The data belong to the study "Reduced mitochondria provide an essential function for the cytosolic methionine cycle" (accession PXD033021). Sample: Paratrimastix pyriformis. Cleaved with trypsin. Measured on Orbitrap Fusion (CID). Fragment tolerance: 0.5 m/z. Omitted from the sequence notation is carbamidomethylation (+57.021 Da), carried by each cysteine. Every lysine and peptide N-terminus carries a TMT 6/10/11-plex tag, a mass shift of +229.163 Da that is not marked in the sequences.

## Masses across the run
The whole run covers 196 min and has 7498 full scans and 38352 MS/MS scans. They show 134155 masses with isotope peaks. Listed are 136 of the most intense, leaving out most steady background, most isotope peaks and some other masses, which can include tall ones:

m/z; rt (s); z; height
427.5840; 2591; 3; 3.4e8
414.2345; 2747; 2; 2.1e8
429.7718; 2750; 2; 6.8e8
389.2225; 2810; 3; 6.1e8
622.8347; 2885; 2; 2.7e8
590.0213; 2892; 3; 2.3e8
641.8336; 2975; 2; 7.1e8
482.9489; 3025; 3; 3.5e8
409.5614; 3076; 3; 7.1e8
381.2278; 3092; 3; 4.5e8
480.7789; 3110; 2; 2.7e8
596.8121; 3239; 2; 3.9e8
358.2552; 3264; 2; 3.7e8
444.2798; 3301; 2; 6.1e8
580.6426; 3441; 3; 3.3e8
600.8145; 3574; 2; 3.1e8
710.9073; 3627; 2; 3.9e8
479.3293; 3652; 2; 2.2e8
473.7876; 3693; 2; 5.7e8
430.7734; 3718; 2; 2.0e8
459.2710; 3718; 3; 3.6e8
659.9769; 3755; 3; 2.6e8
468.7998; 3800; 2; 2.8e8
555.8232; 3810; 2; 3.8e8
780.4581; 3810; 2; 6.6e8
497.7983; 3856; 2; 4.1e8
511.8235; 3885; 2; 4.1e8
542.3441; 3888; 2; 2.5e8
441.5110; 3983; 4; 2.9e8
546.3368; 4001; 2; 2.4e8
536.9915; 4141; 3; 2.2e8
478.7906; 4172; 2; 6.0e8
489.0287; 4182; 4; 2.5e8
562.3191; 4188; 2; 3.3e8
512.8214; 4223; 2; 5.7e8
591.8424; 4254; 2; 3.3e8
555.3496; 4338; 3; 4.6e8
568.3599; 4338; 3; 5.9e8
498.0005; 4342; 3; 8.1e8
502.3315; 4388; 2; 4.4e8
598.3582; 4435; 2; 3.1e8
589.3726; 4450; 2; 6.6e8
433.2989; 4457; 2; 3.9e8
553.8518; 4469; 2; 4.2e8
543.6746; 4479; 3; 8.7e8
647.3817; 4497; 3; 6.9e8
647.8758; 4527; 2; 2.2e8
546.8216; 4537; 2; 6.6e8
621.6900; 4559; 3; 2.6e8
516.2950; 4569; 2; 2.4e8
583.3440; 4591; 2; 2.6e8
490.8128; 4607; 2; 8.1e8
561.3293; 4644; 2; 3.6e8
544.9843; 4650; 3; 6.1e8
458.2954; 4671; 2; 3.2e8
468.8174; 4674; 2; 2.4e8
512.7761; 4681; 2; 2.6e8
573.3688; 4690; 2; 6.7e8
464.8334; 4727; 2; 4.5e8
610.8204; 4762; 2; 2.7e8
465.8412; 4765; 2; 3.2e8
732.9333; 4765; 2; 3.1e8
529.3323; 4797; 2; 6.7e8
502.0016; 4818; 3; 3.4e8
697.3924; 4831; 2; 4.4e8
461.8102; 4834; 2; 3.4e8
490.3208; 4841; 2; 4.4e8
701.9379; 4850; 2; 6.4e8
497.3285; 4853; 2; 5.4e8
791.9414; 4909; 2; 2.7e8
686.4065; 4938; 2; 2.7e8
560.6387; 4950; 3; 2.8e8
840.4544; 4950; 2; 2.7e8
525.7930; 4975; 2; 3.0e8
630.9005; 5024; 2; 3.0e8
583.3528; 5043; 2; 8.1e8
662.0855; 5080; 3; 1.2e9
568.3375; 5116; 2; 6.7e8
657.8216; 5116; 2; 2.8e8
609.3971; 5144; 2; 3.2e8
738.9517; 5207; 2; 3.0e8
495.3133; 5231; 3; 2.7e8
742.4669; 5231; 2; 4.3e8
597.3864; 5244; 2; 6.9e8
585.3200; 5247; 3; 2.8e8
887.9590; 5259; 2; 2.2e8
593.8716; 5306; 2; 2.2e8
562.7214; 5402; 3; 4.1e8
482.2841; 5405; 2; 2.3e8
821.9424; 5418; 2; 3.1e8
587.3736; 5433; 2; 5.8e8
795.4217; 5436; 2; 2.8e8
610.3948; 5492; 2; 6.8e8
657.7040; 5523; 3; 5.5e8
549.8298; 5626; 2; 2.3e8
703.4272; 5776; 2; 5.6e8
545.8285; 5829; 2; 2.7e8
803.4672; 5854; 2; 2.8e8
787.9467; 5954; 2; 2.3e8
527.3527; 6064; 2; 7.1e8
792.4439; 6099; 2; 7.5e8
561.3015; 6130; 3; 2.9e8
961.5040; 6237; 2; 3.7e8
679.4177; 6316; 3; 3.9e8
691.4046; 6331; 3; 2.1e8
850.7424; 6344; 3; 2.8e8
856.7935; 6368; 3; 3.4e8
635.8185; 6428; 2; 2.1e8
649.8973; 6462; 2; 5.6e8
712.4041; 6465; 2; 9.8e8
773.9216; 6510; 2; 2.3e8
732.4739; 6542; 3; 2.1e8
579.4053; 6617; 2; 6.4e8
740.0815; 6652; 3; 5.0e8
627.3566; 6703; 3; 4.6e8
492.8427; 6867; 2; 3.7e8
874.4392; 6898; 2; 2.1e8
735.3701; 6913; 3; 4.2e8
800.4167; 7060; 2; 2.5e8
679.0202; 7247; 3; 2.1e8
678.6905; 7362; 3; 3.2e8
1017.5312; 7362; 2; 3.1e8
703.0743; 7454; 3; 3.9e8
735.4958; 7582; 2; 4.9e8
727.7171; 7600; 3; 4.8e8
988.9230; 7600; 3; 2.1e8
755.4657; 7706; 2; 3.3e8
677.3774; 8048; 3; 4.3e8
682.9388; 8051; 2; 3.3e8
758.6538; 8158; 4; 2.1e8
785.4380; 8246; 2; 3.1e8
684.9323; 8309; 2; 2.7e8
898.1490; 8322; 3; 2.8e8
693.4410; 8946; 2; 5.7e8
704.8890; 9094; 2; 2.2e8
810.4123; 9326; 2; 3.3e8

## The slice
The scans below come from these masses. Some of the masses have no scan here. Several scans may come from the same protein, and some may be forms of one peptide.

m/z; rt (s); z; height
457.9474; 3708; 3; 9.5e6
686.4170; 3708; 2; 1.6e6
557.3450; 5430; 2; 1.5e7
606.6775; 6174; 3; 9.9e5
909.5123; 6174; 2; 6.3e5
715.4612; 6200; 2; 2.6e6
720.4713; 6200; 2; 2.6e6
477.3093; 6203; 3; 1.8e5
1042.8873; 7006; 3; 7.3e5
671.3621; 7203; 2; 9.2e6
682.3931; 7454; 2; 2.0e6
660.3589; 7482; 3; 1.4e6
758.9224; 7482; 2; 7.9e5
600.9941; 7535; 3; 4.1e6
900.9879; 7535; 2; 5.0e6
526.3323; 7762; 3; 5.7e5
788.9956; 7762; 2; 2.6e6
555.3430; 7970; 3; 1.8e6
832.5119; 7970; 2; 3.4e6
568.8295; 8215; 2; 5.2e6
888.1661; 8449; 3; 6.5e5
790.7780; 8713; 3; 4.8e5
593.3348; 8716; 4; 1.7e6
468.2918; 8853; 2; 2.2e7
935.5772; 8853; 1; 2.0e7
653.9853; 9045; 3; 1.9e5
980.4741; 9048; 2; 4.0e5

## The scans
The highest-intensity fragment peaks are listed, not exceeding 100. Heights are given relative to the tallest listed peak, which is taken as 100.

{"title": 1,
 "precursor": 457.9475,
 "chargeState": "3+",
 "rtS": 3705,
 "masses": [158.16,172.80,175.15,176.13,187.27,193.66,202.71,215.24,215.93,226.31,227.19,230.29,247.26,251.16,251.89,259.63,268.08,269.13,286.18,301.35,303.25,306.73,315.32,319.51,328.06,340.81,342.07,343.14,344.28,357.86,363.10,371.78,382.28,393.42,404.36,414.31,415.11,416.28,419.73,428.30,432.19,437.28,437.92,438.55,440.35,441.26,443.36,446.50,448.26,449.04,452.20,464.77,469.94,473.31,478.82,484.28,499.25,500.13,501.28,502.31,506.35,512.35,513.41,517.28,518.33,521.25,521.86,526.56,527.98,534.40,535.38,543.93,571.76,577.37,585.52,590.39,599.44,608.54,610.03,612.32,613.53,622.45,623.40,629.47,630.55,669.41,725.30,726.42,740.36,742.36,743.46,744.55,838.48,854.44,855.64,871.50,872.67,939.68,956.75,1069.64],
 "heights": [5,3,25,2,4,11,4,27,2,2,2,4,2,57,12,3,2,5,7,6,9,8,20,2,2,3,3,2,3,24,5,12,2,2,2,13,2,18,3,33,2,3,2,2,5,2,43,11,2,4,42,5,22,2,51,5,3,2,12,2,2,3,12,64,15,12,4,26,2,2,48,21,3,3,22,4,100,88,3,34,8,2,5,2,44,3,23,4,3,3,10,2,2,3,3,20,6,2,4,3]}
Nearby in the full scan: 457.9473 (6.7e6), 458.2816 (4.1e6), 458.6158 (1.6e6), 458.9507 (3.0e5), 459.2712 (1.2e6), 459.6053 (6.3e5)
Peaks accounted for: y1 = 175.15, b1 2+ = 193.66, b2 2+ = 251.16, y2-NH3 = 286.18, y2 = 303.25, b3 2+ = 315.32, b4 2+ = 371.78, y3 = 416.28, b5 2+ = 428.30, p-H2O 3+ = 452.20, b6-H2O 2+ = 469.94, a2 = 473.31, b6 2+ = 478.82, b2-NH3 = 484.28, b2 = 501.28, b2 iso1 = 502.31, y4 = 517.28, y4 iso1 = 518.33, b7-H2O 2+ = 526.56, b7 2+ = 535.38, b8 2+ = 599.44, b3-NH3 = 612.32, b3 = 629.47, y5 = 630.55, b4 = 742.36, y6 = 743.46, y6 iso1 = 744.55, b5 = 855.64, y7 = 871.50, y7 iso1 = 872.67, b7 = 1069.64
ID: RDQLLTIQR
How sure: 99%
Also possible: nothing close
Source protein: leucine--tRNA ligase (PAPYR_1880, A0ABQ8URH5)

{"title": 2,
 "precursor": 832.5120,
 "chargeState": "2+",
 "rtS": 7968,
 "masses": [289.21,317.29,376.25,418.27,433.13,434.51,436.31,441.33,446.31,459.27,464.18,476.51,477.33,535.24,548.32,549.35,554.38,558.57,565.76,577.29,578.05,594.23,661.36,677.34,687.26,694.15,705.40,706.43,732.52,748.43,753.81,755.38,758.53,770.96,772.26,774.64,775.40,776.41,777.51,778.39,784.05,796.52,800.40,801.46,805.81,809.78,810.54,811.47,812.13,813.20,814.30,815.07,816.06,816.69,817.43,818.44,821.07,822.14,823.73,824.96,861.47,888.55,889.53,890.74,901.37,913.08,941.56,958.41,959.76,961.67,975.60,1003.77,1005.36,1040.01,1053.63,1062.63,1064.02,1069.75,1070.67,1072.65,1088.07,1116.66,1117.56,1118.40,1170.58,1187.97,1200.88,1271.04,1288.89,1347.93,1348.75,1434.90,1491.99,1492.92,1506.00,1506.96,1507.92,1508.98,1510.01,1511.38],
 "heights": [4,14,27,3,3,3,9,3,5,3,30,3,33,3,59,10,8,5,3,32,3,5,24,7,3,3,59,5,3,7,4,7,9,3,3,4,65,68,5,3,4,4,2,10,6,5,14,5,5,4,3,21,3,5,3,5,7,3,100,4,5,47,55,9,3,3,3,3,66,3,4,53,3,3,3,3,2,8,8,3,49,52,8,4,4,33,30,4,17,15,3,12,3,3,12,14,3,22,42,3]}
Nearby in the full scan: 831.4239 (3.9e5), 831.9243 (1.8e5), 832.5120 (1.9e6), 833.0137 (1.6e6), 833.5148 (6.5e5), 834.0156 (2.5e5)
Peaks accounted for: a1 = 289.21, b1 = 317.29, y1 = 376.25, a2 = 436.31, b2-H2O = 446.31, y2-H2O = 459.27, b2 = 464.18, y2 = 477.33, y3 = 548.32, b3 = 577.29, y4 = 661.36, a4 = 677.34, b4-H2O = 687.26, b4 = 705.40, b4 iso1 = 706.43, b5-H2O or y5-NH3 = 758.53, y5 = 775.40, b5 = 776.41, b5 iso1 = 777.51, p-H2O 2+ = 823.73, y6 = 888.55, b6 = 889.53, y7-H2O = 941.56, y7 = 959.76, a7 = 975.60, b7 = 1003.77, y8-H2O = 1069.75, y8-NH3 = 1070.67, b8 = 1116.66, b8 iso1 = 1117.56, b9-NH3 = 1170.58, y9 = 1200.88, b10 = 1288.89, y10 = 1347.93, y10 iso1 = 1348.75
ID: SFLQALNIATK
How sure: 99%
Also possible: nothing close
Source protein: 60S acidic ribosomal protein P0 (PAPYR_723, A0ABQ8UW67)

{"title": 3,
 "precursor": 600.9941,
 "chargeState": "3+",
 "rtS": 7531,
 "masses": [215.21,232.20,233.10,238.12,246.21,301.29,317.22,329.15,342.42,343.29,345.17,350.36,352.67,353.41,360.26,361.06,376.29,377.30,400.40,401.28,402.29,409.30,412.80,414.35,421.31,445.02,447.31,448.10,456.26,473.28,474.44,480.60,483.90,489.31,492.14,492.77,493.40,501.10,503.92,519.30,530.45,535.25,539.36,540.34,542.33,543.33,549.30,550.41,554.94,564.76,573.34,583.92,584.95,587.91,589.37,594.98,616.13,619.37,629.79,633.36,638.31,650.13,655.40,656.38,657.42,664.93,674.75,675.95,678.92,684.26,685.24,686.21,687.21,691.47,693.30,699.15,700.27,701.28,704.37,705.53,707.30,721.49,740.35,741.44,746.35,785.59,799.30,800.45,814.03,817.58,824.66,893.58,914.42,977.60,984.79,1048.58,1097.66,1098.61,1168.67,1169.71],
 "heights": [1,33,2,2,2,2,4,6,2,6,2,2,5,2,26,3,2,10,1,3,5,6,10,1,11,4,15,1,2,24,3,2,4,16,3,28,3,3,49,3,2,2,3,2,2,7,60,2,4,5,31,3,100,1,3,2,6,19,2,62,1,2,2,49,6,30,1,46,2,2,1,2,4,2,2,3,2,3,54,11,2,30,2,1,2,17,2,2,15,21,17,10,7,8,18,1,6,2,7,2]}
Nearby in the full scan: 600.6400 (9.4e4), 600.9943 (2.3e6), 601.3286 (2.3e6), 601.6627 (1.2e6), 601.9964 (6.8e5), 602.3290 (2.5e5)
Peaks accounted for: y2 = 232.20, y3 = 360.26, b5 2+ = 377.30, y7 2+ = 409.30, b6 2+ = 412.80, y4 = 473.28, y4 iso1 = 474.44, y8 2+ = 489.31, b7 2+ = 492.77, b3 = 543.33, b8 2+ = 549.30, y10 2+ = 573.34, b9 2+ = 584.95, y5 = 633.36, b4 = 656.38, b4 iso1 = 657.42, b10 2+ = 664.93, y6 = 704.37, y6 iso1 = 705.53, b11 2+ = 721.49, b12 2+ = 785.59, b13 2+ = 814.03, y7 = 817.58, b6 = 824.66, y8 = 977.60, b7 = 984.79, b8 = 1097.66, b8 iso1 = 1098.61, b9 = 1168.67, b9 iso1 = 1169.71
ID: IAELPACLACLQGR
How sure: 99%
Also possible: nothing close
Source protein: leucine--tRNA ligase (PAPYR_1880, A0ABQ8URH5)

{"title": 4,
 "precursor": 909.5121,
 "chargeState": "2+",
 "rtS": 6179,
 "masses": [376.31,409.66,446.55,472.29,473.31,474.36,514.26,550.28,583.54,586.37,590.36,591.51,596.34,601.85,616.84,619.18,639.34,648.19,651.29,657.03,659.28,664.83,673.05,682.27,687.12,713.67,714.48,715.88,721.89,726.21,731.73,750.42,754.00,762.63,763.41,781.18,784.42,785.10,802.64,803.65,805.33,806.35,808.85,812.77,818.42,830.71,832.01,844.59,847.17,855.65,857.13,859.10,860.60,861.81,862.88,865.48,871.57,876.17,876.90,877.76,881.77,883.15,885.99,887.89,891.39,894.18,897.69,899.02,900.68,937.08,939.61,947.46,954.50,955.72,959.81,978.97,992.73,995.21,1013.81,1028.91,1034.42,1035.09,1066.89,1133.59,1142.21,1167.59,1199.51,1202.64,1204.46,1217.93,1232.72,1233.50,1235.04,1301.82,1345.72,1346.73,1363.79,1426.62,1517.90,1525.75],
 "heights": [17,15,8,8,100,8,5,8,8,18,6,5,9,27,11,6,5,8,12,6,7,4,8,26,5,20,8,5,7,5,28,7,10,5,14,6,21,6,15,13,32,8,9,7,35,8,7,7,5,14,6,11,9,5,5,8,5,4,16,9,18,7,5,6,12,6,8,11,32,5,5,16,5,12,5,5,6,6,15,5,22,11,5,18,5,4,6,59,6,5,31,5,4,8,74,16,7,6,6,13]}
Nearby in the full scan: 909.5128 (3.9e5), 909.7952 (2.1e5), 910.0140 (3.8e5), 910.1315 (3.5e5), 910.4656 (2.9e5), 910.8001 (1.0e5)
Peaks accounted for: y1 = 376.31, b3 = 472.29, y2 = 473.31, y2 iso1 = 474.36, y3 = 586.37, y5 = 784.42, b6 = 805.33, b6 iso1 = 806.35, a7 = 891.39, p-H2O 2+ = 900.68, b8 = 1034.42, b9 = 1133.59, b10 = 1232.72, b11 = 1345.72, y10 = 1346.73, y12 = 1517.90
ID: AGNFADNDVVIPK
How sure: 99%
Also possible: nothing close
Source protein: 60S acidic ribosomal protein P0 (PAPYR_723, A0ABQ8UW67)

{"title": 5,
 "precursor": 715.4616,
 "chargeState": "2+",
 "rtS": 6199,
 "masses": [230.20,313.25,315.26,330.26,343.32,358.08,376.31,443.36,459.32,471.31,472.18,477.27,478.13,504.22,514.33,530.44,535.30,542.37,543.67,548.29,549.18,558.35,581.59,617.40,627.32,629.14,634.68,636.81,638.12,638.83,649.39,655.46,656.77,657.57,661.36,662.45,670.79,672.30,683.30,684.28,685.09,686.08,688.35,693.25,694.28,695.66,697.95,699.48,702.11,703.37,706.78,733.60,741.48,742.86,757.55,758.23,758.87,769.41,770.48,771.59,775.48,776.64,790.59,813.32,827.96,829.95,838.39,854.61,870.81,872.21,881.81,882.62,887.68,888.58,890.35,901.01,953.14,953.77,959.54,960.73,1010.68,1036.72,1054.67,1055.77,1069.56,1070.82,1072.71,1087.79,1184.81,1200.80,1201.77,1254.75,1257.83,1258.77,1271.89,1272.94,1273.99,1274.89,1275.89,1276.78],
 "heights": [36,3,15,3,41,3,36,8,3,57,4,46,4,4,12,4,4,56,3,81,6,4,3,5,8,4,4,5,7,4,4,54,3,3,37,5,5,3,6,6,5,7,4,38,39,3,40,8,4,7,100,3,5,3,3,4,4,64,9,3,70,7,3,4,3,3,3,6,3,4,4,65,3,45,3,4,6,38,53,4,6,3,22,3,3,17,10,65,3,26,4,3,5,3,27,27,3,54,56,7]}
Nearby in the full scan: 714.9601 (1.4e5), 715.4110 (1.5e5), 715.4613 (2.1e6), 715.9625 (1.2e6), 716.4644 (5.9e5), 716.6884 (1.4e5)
Relative to scan 2, the neutral mass is about 234.10 Da lighter. The peaks in common include that scan's y1, y2, y3, y4, y5, y6 and y7. Shifted by that mass: that scan's b3 to 343.32 (b1 here), b4 to 471.31 (b2 here), b5 to 542.37 (b3 here), b6 to 655.46 (b4 here), b7 to 769.41 (b5 here).
Peaks accounted for: a1 = 315.26, b1 = 343.32, y1 = 376.31, a2 = 443.36, y2-H2O = 459.32, b2 = 471.31, b2 iso1 = 472.18, y2 = 477.27, y2 iso1 = 478.13, a3 = 514.33, y3-H2O = 530.44, b3 = 542.37, y3 = 548.29, y3 iso1 = 549.18, b4 = 655.46, y4 = 661.36, y4 iso1 = 662.45, p-H2O 2+ = 706.78, y5-H2O = 757.55, b5 = 769.41, b5 iso1 = 770.48, y5 = 775.48, y5 iso1 = 776.64, b6 = 882.62, y6 = 888.58, b7 = 953.77, y7 = 959.54, y7 iso1 = 960.73, b8-H2O = 1036.72, b8 = 1054.67, b8 iso1 = 1055.77, y8-NH3 = 1070.82, y8 = 1087.79
ID: LQALNIATK
How sure: 99%
Also possible: nothing close
Source protein: 60S acidic ribosomal protein P0 (PAPYR_723, A0ABQ8UW67)

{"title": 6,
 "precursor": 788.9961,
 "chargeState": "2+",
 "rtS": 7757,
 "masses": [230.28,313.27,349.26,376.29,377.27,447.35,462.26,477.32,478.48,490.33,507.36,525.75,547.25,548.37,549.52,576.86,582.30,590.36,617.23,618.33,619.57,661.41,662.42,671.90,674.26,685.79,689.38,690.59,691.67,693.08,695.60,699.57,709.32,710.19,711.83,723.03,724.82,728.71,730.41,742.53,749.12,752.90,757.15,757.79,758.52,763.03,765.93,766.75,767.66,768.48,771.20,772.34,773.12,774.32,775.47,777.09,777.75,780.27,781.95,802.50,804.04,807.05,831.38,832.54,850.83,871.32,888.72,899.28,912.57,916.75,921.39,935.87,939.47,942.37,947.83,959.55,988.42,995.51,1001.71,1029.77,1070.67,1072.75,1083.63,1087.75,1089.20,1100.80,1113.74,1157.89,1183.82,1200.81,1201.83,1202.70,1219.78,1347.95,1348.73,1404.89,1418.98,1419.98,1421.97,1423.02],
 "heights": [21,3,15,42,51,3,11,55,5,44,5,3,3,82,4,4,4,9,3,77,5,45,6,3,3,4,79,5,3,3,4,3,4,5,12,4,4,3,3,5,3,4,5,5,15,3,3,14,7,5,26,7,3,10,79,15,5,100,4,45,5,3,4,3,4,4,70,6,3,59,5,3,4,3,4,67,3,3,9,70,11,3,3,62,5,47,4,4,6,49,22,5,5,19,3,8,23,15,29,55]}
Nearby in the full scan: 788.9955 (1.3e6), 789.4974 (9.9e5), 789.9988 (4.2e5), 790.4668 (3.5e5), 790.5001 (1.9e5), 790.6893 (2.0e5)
Relative to scan 2, this peptide measures about 87.03 Da lighter. The peaks in common include scan 2's y1, y2, y3, y4, y5, y6, y7 and y9. Moved by the same mass: that scan's b2 to 377.27 (b1 here), b3 to 490.33 (b2 here), b4 to 618.33 (b3 here), b5 to 689.38 (b4 here), b6 to 802.50 (b5 here).
Peaks accounted for: a1 = 349.26, y1 = 376.29, b1 = 377.27, a2 = 462.26, y2 = 477.32, y2 iso1 = 478.48, b2 = 490.33, y3 = 548.37, y3 iso1 = 549.52, a3 = 590.36, b3 = 618.33, y4 = 661.41, y4 iso1 = 662.42, b4 = 689.38, y5-NH3 = 758.52, y5 = 775.47, p-H2O 2+ = 780.27, b5 = 802.50, y6 = 888.72, b6 = 916.75, y7 = 959.55, a7 = 1001.71, b7 = 1029.77, y8-NH3 = 1070.67, b8-NH3 = 1083.63, y8 = 1087.75, b8 = 1100.80, y9 = 1200.81
ID: FLQALNIATK
How sure: 99%
Also possible: nothing close
Source protein: 60S acidic ribosomal protein P0 (PAPYR_723, A0ABQ8UW67)

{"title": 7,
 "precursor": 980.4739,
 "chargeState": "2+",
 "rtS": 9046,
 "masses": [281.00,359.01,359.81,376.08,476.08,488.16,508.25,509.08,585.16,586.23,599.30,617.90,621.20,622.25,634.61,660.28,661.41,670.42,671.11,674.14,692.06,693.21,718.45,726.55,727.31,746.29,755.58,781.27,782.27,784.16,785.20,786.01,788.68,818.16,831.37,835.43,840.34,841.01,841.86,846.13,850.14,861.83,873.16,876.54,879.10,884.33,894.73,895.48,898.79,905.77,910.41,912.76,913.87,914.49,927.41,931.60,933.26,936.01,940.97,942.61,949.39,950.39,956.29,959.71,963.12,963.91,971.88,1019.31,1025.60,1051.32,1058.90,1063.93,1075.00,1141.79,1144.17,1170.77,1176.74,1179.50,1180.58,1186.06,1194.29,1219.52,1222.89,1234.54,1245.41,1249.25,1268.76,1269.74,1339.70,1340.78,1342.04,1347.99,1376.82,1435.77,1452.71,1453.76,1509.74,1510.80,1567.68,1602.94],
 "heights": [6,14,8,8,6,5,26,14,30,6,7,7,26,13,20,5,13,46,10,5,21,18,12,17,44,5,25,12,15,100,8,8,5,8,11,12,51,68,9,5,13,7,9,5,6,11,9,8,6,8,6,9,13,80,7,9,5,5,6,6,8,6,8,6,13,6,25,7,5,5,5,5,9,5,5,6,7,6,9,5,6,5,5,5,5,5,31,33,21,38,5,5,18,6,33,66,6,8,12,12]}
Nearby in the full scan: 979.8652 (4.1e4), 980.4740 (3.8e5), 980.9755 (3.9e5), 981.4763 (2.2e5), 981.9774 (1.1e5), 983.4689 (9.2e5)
Peaks accounted for: y2 = 281.00, b1 = 359.01, y3-H2O = 376.08, y5 = 508.25, b3 = 585.16, b3 iso1 = 586.23, y6 = 621.20, y6 iso1 = 622.25, y7 = 692.06, b5 = 781.27, b6 = 910.41, b7 = 1025.60, b10 = 1268.76, b11 = 1339.70, b12 = 1452.71, b13 = 1509.74
ID: EPEPVEDDGAALGGLFD
How sure: 90%
Also possible: nothing close
Source protein: 60S acidic ribosomal protein P0 (PAPYR_723, A0ABQ8UW67)

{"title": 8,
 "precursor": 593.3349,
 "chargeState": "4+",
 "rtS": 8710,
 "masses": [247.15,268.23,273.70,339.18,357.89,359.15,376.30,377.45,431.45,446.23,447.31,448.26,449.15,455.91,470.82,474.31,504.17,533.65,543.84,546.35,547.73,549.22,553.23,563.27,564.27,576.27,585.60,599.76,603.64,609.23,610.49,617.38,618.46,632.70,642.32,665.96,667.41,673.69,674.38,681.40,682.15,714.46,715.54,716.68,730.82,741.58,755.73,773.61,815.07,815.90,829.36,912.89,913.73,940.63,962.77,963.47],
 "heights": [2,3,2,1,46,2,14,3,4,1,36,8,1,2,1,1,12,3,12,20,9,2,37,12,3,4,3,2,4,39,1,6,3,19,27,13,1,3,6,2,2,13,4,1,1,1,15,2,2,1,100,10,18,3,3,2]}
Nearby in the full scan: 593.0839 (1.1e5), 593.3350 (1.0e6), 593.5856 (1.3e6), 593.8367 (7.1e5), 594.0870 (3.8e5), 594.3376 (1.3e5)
Peaks accounted for: y3 2+ = 273.70, y5 2+ = 357.89, y1 = 376.30, y1 iso1 = 377.45, y6 2+ = 431.45, y2 = 447.31, b6 2+ = 455.91, b10 3+ = 504.17, y3 = 546.35, b11 3+ = 553.23, b3 = 563.27, b3 iso1 = 564.27, b13 3+ = 609.23, y4 = 617.38, y4 iso1 = 618.46, b4-H2O or b14 3+ = 642.32, y5 = 714.46, y5 iso1 = 715.54, b10 2+ = 755.73, b11 2+ = 829.36, b13 2+ = 912.89, b14 2+ = 962.77
ID: FADPLHWLHYFPAVAK
How sure: 99%
Also possible: nothing close
Source protein: leucine--tRNA ligase (PAPYR_1880, A0ABQ8URH5)

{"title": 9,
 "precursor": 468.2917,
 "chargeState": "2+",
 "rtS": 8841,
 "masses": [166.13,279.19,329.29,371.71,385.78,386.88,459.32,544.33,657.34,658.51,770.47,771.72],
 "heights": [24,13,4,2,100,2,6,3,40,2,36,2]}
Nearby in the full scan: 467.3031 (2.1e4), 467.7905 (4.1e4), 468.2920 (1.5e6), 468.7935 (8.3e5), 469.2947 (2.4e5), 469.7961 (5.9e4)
Peaks accounted for: y1 = 166.13, y2 = 279.19, b4 = 544.33, b5 = 657.34, b5 iso1 = 658.51, b6 = 770.47
ID: GSIGLIF
How sure: 99%
Also possible: nothing close
Source protein: 60S acidic ribosomal protein P0 (PAPYR_723, A0ABQ8UW67)

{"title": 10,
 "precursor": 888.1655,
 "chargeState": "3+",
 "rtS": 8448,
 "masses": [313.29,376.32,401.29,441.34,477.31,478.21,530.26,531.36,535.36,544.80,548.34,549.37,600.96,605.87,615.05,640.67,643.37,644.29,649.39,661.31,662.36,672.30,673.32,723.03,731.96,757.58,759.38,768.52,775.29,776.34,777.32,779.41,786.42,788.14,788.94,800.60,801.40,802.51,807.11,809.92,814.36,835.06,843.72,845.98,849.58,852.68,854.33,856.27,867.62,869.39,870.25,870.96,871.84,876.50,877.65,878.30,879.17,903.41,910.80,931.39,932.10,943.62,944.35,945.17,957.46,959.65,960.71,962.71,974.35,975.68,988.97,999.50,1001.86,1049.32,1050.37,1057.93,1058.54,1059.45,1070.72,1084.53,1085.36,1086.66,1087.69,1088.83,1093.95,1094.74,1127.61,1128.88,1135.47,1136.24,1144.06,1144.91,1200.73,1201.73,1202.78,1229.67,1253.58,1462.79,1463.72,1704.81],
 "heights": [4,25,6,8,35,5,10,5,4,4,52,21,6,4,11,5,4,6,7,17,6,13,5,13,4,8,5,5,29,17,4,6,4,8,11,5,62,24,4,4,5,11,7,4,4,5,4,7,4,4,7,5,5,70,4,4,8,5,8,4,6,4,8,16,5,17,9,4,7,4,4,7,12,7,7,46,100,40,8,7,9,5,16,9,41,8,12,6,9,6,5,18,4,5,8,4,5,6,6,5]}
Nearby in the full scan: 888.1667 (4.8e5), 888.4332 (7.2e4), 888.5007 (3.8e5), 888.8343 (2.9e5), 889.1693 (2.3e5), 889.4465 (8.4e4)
Against scan 2, this peptide measures about 998.47 Da heavier. Shared peaks include that scan's y1, y2, y3, y4, y5, y7 and y9. Shifted by that mass: scan 2's b2 to 1462.79 (b12 here).
Peaks accounted for: y1 = 376.32, b2 = 401.29, y2 = 477.31, y2 iso1 = 478.21, y3-H2O = 530.26, y3 = 548.34, y3 iso1 = 549.37, y9 2+ = 600.96, b10 2+ = 615.05, y4-H2O = 643.37, y4 = 661.31, y4 iso1 = 662.36, b5 = 672.30, b5 iso1 = 673.32, b12-H2O 2+ = 723.03, b12 2+ = 731.96, y12 2+ = 768.52, y5 = 775.29, y5 iso1 = 776.34, b13-H2O 2+ = 779.41, b6 = 801.40, b6 iso1 = 802.51, b15-H2O 2+ = 879.17, b16 2+ = 944.35, y7 = 959.65, y7 iso1 = 960.71, b8 = 999.50, b17 2+ = 1001.86, b18 2+ = 1058.54, y8 = 1087.69, y8 iso1 = 1088.83, b19 2+ = 1093.95, b9 = 1127.61, b20 2+ = 1144.06, y9 = 1200.73, b12 = 1462.79, b12 iso1 = 1463.72
ID: GNTGLEPTQTSFLQALNIATK
How sure: 99%
Also possible: nothing close
Source protein: 60S acidic ribosomal protein P0 (PAPYR_723, A0ABQ8UW67)

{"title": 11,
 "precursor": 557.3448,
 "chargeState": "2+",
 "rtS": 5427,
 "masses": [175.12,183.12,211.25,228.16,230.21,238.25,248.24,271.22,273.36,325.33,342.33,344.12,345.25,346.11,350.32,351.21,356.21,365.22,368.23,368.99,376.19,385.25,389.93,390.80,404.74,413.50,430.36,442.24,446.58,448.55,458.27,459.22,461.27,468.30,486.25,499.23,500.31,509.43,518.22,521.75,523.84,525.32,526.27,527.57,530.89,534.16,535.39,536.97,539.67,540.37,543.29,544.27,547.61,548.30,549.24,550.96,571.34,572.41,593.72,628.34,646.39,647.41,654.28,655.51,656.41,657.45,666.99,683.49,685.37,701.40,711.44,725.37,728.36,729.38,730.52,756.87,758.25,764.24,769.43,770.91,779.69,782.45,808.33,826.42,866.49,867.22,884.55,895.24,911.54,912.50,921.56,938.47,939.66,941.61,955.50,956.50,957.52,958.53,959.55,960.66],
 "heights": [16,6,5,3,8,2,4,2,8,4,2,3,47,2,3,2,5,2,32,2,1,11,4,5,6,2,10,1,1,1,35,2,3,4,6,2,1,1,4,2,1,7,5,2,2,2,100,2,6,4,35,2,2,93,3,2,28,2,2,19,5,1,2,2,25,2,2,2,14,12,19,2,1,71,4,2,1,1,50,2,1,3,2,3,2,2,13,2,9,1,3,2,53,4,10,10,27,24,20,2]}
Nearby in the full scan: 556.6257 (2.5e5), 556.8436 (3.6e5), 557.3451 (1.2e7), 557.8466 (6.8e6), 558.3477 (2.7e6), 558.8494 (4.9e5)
Peaks accounted for: y1 = 175.12, y2-NH3 = 271.22, b1 = 345.25, y3-NH3 = 368.23, y3 = 385.25, a2 = 430.36, b2 = 458.27, b2 iso1 = 459.22, y4-H2O = 468.30, y4 = 486.25, y5-H2O = 525.32, y5 = 543.29, y5 iso1 = 544.27, p-H2O 2+ = 548.30, b3 = 571.34, b3 iso1 = 572.41, b4 = 628.34, y6 = 656.41, y6 iso1 = 657.45, a5 = 701.40, b5-H2O = 711.44, b5 = 729.38, b5 iso1 = 730.52, y7 = 769.43, b6 = 826.42, a7 = 911.54, b7-H2O = 921.56, b7 = 939.66
ID: DLIGTPLR
How sure: 99%
Also possible: nothing close
Source protein: leucine--tRNA ligase (PAPYR_1880, A0ABQ8URH5)

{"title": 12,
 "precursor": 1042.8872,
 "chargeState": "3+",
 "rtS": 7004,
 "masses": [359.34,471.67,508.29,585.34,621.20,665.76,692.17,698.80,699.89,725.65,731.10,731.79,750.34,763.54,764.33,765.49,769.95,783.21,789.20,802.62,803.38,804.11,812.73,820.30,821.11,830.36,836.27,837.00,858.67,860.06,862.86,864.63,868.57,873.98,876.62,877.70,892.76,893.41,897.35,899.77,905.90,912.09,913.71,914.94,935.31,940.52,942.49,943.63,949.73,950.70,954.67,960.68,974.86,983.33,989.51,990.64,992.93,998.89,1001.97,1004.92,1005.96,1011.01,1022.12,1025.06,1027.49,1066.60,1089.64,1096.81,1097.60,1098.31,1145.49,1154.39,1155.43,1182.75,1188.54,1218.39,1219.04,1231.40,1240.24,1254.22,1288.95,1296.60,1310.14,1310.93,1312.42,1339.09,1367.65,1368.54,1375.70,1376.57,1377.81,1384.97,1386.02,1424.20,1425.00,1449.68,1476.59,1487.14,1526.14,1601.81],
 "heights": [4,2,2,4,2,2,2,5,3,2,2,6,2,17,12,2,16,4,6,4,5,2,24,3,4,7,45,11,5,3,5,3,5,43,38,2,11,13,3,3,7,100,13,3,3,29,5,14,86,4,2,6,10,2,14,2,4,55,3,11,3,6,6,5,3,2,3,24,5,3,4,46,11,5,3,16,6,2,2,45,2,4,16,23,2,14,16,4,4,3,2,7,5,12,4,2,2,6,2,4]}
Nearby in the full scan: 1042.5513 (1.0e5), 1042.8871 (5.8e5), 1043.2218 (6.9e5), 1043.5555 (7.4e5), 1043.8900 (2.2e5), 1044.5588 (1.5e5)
Compared with scan 7, this peptide measures about 1166.71 Da heavier. Shared peaks include scan 7's b1, b3, y5 and y6.
Peaks accounted for: b1 = 359.34, y5 = 508.29, b3 = 585.34, y6 = 621.20, y8 or b7 2+ = 763.54, b14 3+ = 769.95, y9 = 820.30, b17 3+ = 836.27, b18 3+ = 873.98, b9 2+ = 876.62, b20 3+ = 912.09, y10 = 935.31, b4 = 942.49, b21 3+ = 949.73, b11 2+ = 974.86, b22 3+ = 998.89, b13 2+ = 1096.81, b14 2+ = 1154.39, b15 2+ = 1182.75, b16 2+ = 1218.39, b18 2+ = 1310.14, b19 2+ = 1339.09, b20 2+ = 1367.65, y22 2+ = 1384.97, b21 2+ = 1424.20, y16 = 1601.81
ID: EPEKPKEPEPVEDDGAALGGLFD
How sure: 99%
Also possible: nothing close
Source protein: 60S acidic ribosomal protein P0 (PAPYR_723, A0ABQ8UW67)

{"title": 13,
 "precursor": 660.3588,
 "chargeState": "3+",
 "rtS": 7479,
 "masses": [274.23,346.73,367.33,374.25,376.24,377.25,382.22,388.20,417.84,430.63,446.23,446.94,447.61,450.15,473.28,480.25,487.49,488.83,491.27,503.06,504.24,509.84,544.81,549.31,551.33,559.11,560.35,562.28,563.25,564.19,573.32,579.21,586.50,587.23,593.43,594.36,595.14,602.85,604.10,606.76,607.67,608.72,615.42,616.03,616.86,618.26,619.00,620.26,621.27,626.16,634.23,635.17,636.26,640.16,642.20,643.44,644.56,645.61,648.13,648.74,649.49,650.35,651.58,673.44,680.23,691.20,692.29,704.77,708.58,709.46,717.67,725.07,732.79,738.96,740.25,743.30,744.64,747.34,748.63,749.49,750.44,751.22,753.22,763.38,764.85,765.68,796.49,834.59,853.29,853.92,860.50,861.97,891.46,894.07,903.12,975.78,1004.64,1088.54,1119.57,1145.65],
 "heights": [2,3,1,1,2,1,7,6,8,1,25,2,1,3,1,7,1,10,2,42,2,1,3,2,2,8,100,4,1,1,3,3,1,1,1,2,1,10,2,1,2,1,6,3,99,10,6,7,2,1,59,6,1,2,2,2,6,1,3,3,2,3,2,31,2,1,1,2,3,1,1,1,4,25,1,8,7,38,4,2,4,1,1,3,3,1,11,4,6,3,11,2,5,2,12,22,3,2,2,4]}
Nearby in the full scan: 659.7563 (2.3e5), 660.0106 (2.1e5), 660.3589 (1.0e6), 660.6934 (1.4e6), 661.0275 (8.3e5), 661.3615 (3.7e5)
Peaks accounted for: y2 = 274.23, b4 2+ = 346.73, b5 2+ = 382.22, y3 = 388.20, b6 2+ = 417.84, b7 2+ = 446.23, b2 = 480.25, b8 2+ or y4 = 503.06, y9 2+ = 544.81, b9 2+ = 560.35, y10 2+ = 573.32, b10 2+ = 616.86, y5 = 634.23, y5 iso1 = 635.17, b11 2+ = 673.44, b12 2+ = 738.96, y6 = 747.34, y14 2+ = 750.44, b5 = 763.38, b13 2+ = 796.49, y7 = 860.50, b7 = 891.46, b15 2+ = 903.12, b8 = 1004.64, b9 = 1119.57, y10 = 1145.65
ID: HIPDAAGLDLLMDNVR
How sure: 99%
Also possible: nothing close
Source protein: 60S acidic ribosomal protein P0 (PAPYR_723, A0ABQ8UW67)

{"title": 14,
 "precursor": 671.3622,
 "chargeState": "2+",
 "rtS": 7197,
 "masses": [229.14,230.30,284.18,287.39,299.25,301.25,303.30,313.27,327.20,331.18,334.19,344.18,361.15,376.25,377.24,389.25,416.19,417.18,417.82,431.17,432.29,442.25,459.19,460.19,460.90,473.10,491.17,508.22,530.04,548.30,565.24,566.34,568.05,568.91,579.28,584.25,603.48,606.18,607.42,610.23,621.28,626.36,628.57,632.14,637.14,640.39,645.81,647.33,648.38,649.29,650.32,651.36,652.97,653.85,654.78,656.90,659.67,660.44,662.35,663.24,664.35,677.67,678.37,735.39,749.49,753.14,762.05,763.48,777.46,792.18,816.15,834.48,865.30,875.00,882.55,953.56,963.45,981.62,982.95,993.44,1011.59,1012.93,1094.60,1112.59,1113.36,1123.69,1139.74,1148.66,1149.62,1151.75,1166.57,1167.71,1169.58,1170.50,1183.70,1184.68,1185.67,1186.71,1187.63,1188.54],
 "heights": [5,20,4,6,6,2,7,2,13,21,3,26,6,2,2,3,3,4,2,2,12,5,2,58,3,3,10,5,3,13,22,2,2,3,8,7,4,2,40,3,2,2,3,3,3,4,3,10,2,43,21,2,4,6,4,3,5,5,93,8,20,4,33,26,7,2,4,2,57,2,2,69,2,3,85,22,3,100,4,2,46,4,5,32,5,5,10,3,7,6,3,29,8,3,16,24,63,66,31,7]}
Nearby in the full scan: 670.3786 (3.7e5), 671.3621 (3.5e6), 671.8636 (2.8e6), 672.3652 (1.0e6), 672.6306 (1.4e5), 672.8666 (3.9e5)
Peaks accounted for: a1 = 303.30, b1 = 331.18, y2-NH3 = 344.18, y2 = 361.15, a2 = 432.29, b2-H2O = 442.25, b2 = 460.19, y3-NH3 = 491.17, y3 = 508.22, y4-NH3 = 548.30, y4 = 565.24, y4 iso1 = 566.34, a3 = 579.28, b3 = 607.42, y5-NH3 = 647.33, y5-NH3 iso1 = 648.38, p-H2O 2+ = 662.35, y5 = 664.35, b4 = 678.37, y6 = 735.39, b5 = 777.46, b6 = 834.48, y7 = 882.55, a7 = 953.56, b7-H2O = 963.45, b7 = 981.62, y8-H2O = 993.44, y8 = 1011.59, b8-H2O = 1149.62, b8 = 1167.71
ID: TEFAVGFWR
How sure: 99%
Also possible: nothing close
Source protein: leucine--tRNA ligase (PAPYR_1880, A0ABQ8URH5)

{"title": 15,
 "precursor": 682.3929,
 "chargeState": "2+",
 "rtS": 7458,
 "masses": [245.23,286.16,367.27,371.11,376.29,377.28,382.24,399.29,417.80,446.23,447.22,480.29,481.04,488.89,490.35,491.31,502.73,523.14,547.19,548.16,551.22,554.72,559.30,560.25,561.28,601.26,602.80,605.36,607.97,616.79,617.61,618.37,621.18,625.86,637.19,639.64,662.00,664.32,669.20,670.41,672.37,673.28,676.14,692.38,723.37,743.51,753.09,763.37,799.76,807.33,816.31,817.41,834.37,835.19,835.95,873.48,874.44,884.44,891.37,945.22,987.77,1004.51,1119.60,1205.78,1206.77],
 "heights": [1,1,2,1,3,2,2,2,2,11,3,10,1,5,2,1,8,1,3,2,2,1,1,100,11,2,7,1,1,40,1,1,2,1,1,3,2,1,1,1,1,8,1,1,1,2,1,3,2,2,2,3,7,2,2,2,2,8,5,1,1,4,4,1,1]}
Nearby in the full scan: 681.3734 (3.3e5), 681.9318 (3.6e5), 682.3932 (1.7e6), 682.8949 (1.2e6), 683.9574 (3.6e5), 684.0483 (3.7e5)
Against scan 13, this peptide measures about 615.28 Da lighter. Recurring here: that scan's b5, b6 2+, b7, b7 2+, b8, b9, b9 2+ and b10 2+.
Peaks accounted for: b1 = 367.27, b6 2+ = 417.80, b7 2+ = 446.23, b2 = 480.29, b8 2+ = 502.73, b9 2+ = 560.25, y6 = 601.26, b10 2+ = 616.79, p-H2O 2+ = 673.28, b5 = 763.37, b6-NH3 = 817.41, b6 = 834.37, b6 iso1 = 835.19, b7-NH3 = 874.44, y9 = 884.44, b7 = 891.37, b8 = 1004.51, b9 = 1119.60
ID: HIPDAAGLDLL
How sure: 99%
Also possible: nothing close
Source protein: 60S acidic ribosomal protein P0 (PAPYR_723, A0ABQ8UW67)

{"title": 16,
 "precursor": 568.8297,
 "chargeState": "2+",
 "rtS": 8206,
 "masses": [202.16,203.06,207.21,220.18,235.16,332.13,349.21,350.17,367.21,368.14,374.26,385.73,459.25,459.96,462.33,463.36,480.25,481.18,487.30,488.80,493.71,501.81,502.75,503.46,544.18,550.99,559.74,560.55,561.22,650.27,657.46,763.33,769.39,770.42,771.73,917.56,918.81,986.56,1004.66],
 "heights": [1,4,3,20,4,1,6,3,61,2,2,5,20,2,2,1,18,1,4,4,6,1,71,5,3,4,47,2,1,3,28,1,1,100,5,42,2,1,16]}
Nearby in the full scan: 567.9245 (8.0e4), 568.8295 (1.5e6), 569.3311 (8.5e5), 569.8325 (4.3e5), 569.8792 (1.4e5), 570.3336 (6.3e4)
Compared with scan 9, the neutral mass is about 201.08 Da heavier. Recurring here: scan 9's b4, b5 and b6. Shifted by that mass: scan 9's y1 to 367.21 (y3 here), y2 to 480.25 (y4 here).
Peaks accounted for: y2-NH3 = 203.06, y2 = 220.18, y3-H2O = 349.21, y3 = 367.21, y3 iso1 = 368.14, b2 = 374.26, a3 = 459.25, y4-H2O = 462.33, y4 = 480.25, y4 iso1 = 481.18, b3 = 487.30, b4 = 544.18, p-H2O 2+ = 559.74, y6 = 650.27, b5 = 657.46, b6 = 770.42, b7 = 917.56, b8 = 1004.66
ID: GSIGLIFSN
How sure: 99%
Also possible: nothing close
Source protein: 60S acidic ribosomal protein P0 (PAPYR_723, A0ABQ8UW67)

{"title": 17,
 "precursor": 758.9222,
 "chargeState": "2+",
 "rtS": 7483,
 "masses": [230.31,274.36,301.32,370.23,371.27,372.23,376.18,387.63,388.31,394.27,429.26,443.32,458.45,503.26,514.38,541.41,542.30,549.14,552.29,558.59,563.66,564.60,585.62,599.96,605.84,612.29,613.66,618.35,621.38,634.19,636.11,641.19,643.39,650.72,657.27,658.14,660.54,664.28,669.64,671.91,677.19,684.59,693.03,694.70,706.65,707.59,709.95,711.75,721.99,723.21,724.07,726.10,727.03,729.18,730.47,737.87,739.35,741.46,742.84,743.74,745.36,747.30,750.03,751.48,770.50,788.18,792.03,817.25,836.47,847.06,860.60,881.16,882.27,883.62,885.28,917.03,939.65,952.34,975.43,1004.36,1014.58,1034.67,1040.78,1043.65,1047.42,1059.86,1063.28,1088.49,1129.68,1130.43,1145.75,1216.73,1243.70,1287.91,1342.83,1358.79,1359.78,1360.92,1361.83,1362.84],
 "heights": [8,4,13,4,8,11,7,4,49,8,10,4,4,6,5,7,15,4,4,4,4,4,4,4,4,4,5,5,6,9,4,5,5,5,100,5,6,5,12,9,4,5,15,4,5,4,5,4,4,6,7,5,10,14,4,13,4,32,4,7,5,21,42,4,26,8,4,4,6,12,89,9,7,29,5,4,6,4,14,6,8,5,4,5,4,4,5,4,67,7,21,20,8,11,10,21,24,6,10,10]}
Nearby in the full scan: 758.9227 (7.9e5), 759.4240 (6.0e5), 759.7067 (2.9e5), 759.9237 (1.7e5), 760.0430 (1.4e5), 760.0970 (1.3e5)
Against scan 13, this peptide measures about 462.22 Da lighter. The two peak together, so the shorter may have broken off the longer in the ion source. Shared peaks include scan 13's y2, y3, y5, y6, y7 and y10. Shifted by that mass: that scan's b5 to 301.32 (b1 here), b7 to 429.26 (b3 here), b8 to 542.30 (b4 here), b9 to 657.27 (b5 here).
Peaks accounted for: y2 = 274.36, b1 = 301.32, y3-H2O = 370.23, y3-NH3 = 371.27, b2 = 372.23, y3 = 388.31, b3 = 429.26, y4 = 503.26, a4 = 514.38, b4 = 542.30, y5 = 634.19, b5 = 657.27, b5 iso1 = 658.14, y6-NH3 = 730.47, y6 = 747.30, p-H2O 2+ = 750.03, b6 = 770.50, y7 = 860.60, b7 = 883.62, y8 = 975.43, b8 = 1014.58, y9 = 1088.49, b9 = 1129.68, y10 = 1145.75, y11 = 1216.73, b10 = 1243.70, b11 = 1342.83
ID: AAGLDLLMDNVR
How sure: 99%
Also possible: nothing close
Source protein: 60S acidic ribosomal protein P0 (PAPYR_723, A0ABQ8UW67)

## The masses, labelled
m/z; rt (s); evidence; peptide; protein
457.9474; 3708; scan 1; RDQLLTIQR; leucine--tRNA ligase (A0ABQ8URH5)
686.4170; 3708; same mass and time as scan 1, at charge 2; RDQLLTIQR; leucine--tRNA ligase (A0ABQ8URH5)
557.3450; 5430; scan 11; DLIGTPLR; leucine--tRNA ligase (A0ABQ8URH5)
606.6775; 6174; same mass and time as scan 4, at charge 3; AGNFADNDVVIPK; 60S acidic ribosomal protein P0 (A0ABQ8UW67)
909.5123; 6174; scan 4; AGNFADNDVVIPK; 60S acidic ribosomal protein P0 (A0ABQ8UW67)
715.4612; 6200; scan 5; LQALNIATK; 60S acidic ribosomal protein P0 (A0ABQ8UW67)
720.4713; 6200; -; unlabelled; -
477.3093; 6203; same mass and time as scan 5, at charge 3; LQALNIATK; 60S acidic ribosomal protein P0 (A0ABQ8UW67)
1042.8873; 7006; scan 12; EPEKPKEPEPVEDDGAALGGLFD; 60S acidic ribosomal protein P0 (A0ABQ8UW67)
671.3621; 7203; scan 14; TEFAVGFWR; leucine--tRNA ligase (A0ABQ8URH5)
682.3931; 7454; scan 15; HIPDAAGLDLL; 60S acidic ribosomal protein P0 (A0ABQ8UW67)
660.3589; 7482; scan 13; HIPDAAGLDLLMDNVR; 60S acidic ribosomal protein P0 (A0ABQ8UW67)
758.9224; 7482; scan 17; AAGLDLLMDNVR; 60S acidic ribosomal protein P0 (A0ABQ8UW67)
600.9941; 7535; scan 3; IAELPACLACLQGR; leucine--tRNA ligase (A0ABQ8URH5)
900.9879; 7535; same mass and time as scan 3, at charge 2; IAELPACLACLQGR; leucine--tRNA ligase (A0ABQ8URH5)
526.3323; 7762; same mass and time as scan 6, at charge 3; FLQALNIATK; 60S acidic ribosomal protein P0 (A0ABQ8UW67)
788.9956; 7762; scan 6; FLQALNIATK; 60S acidic ribosomal protein P0 (A0ABQ8UW67)
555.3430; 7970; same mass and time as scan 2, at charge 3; SFLQALNIATK; 60S acidic ribosomal protein P0 (A0ABQ8UW67)
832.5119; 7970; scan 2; SFLQALNIATK; 60S acidic ribosomal protein P0 (A0ABQ8UW67)
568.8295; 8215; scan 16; GSIGLIFSN; 60S acidic ribosomal protein P0 (A0ABQ8UW67)
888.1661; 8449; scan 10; GNTGLEPTQTSFLQALNIATK; 60S acidic ribosomal protein P0 (A0ABQ8UW67)
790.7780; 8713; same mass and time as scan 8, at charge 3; FADPLHWLHYFPAVAK; leucine--tRNA ligase (A0ABQ8URH5)
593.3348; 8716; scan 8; FADPLHWLHYFPAVAK; leucine--tRNA ligase (A0ABQ8URH5)
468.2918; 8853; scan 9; GSIGLIF; 60S acidic ribosomal protein P0 (A0ABQ8UW67)
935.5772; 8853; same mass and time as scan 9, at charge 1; GSIGLIF; 60S acidic ribosomal protein P0 (A0ABQ8UW67)
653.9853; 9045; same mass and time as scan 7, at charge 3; EPEPVEDDGAALGGLFD; 60S acidic ribosomal protein P0 (A0ABQ8UW67)
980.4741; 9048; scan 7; EPEPVEDDGAALGGLFD; 60S acidic ribosomal protein P0 (A0ABQ8UW67)

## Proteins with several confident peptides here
- Scans 1, 3, 8, 11 and 14: 5 peptides of leucine--tRNA ligase (PAPYR_1880, A0ABQ8URH5). These scans cover residues 18-26, 77-85, 186-201, 303-316 and 390-397 of its 1165 residues.
- Scans 2, 4, 5, 6, 7, 9, 10, 12, 13, 15, 16 and 17: 12 peptides of 60S acidic ribosomal protein P0 (PAPYR_723, A0ABQ8UW67). These scans cover residues 71-95, 116-149 and 291-313 of its 313 residues.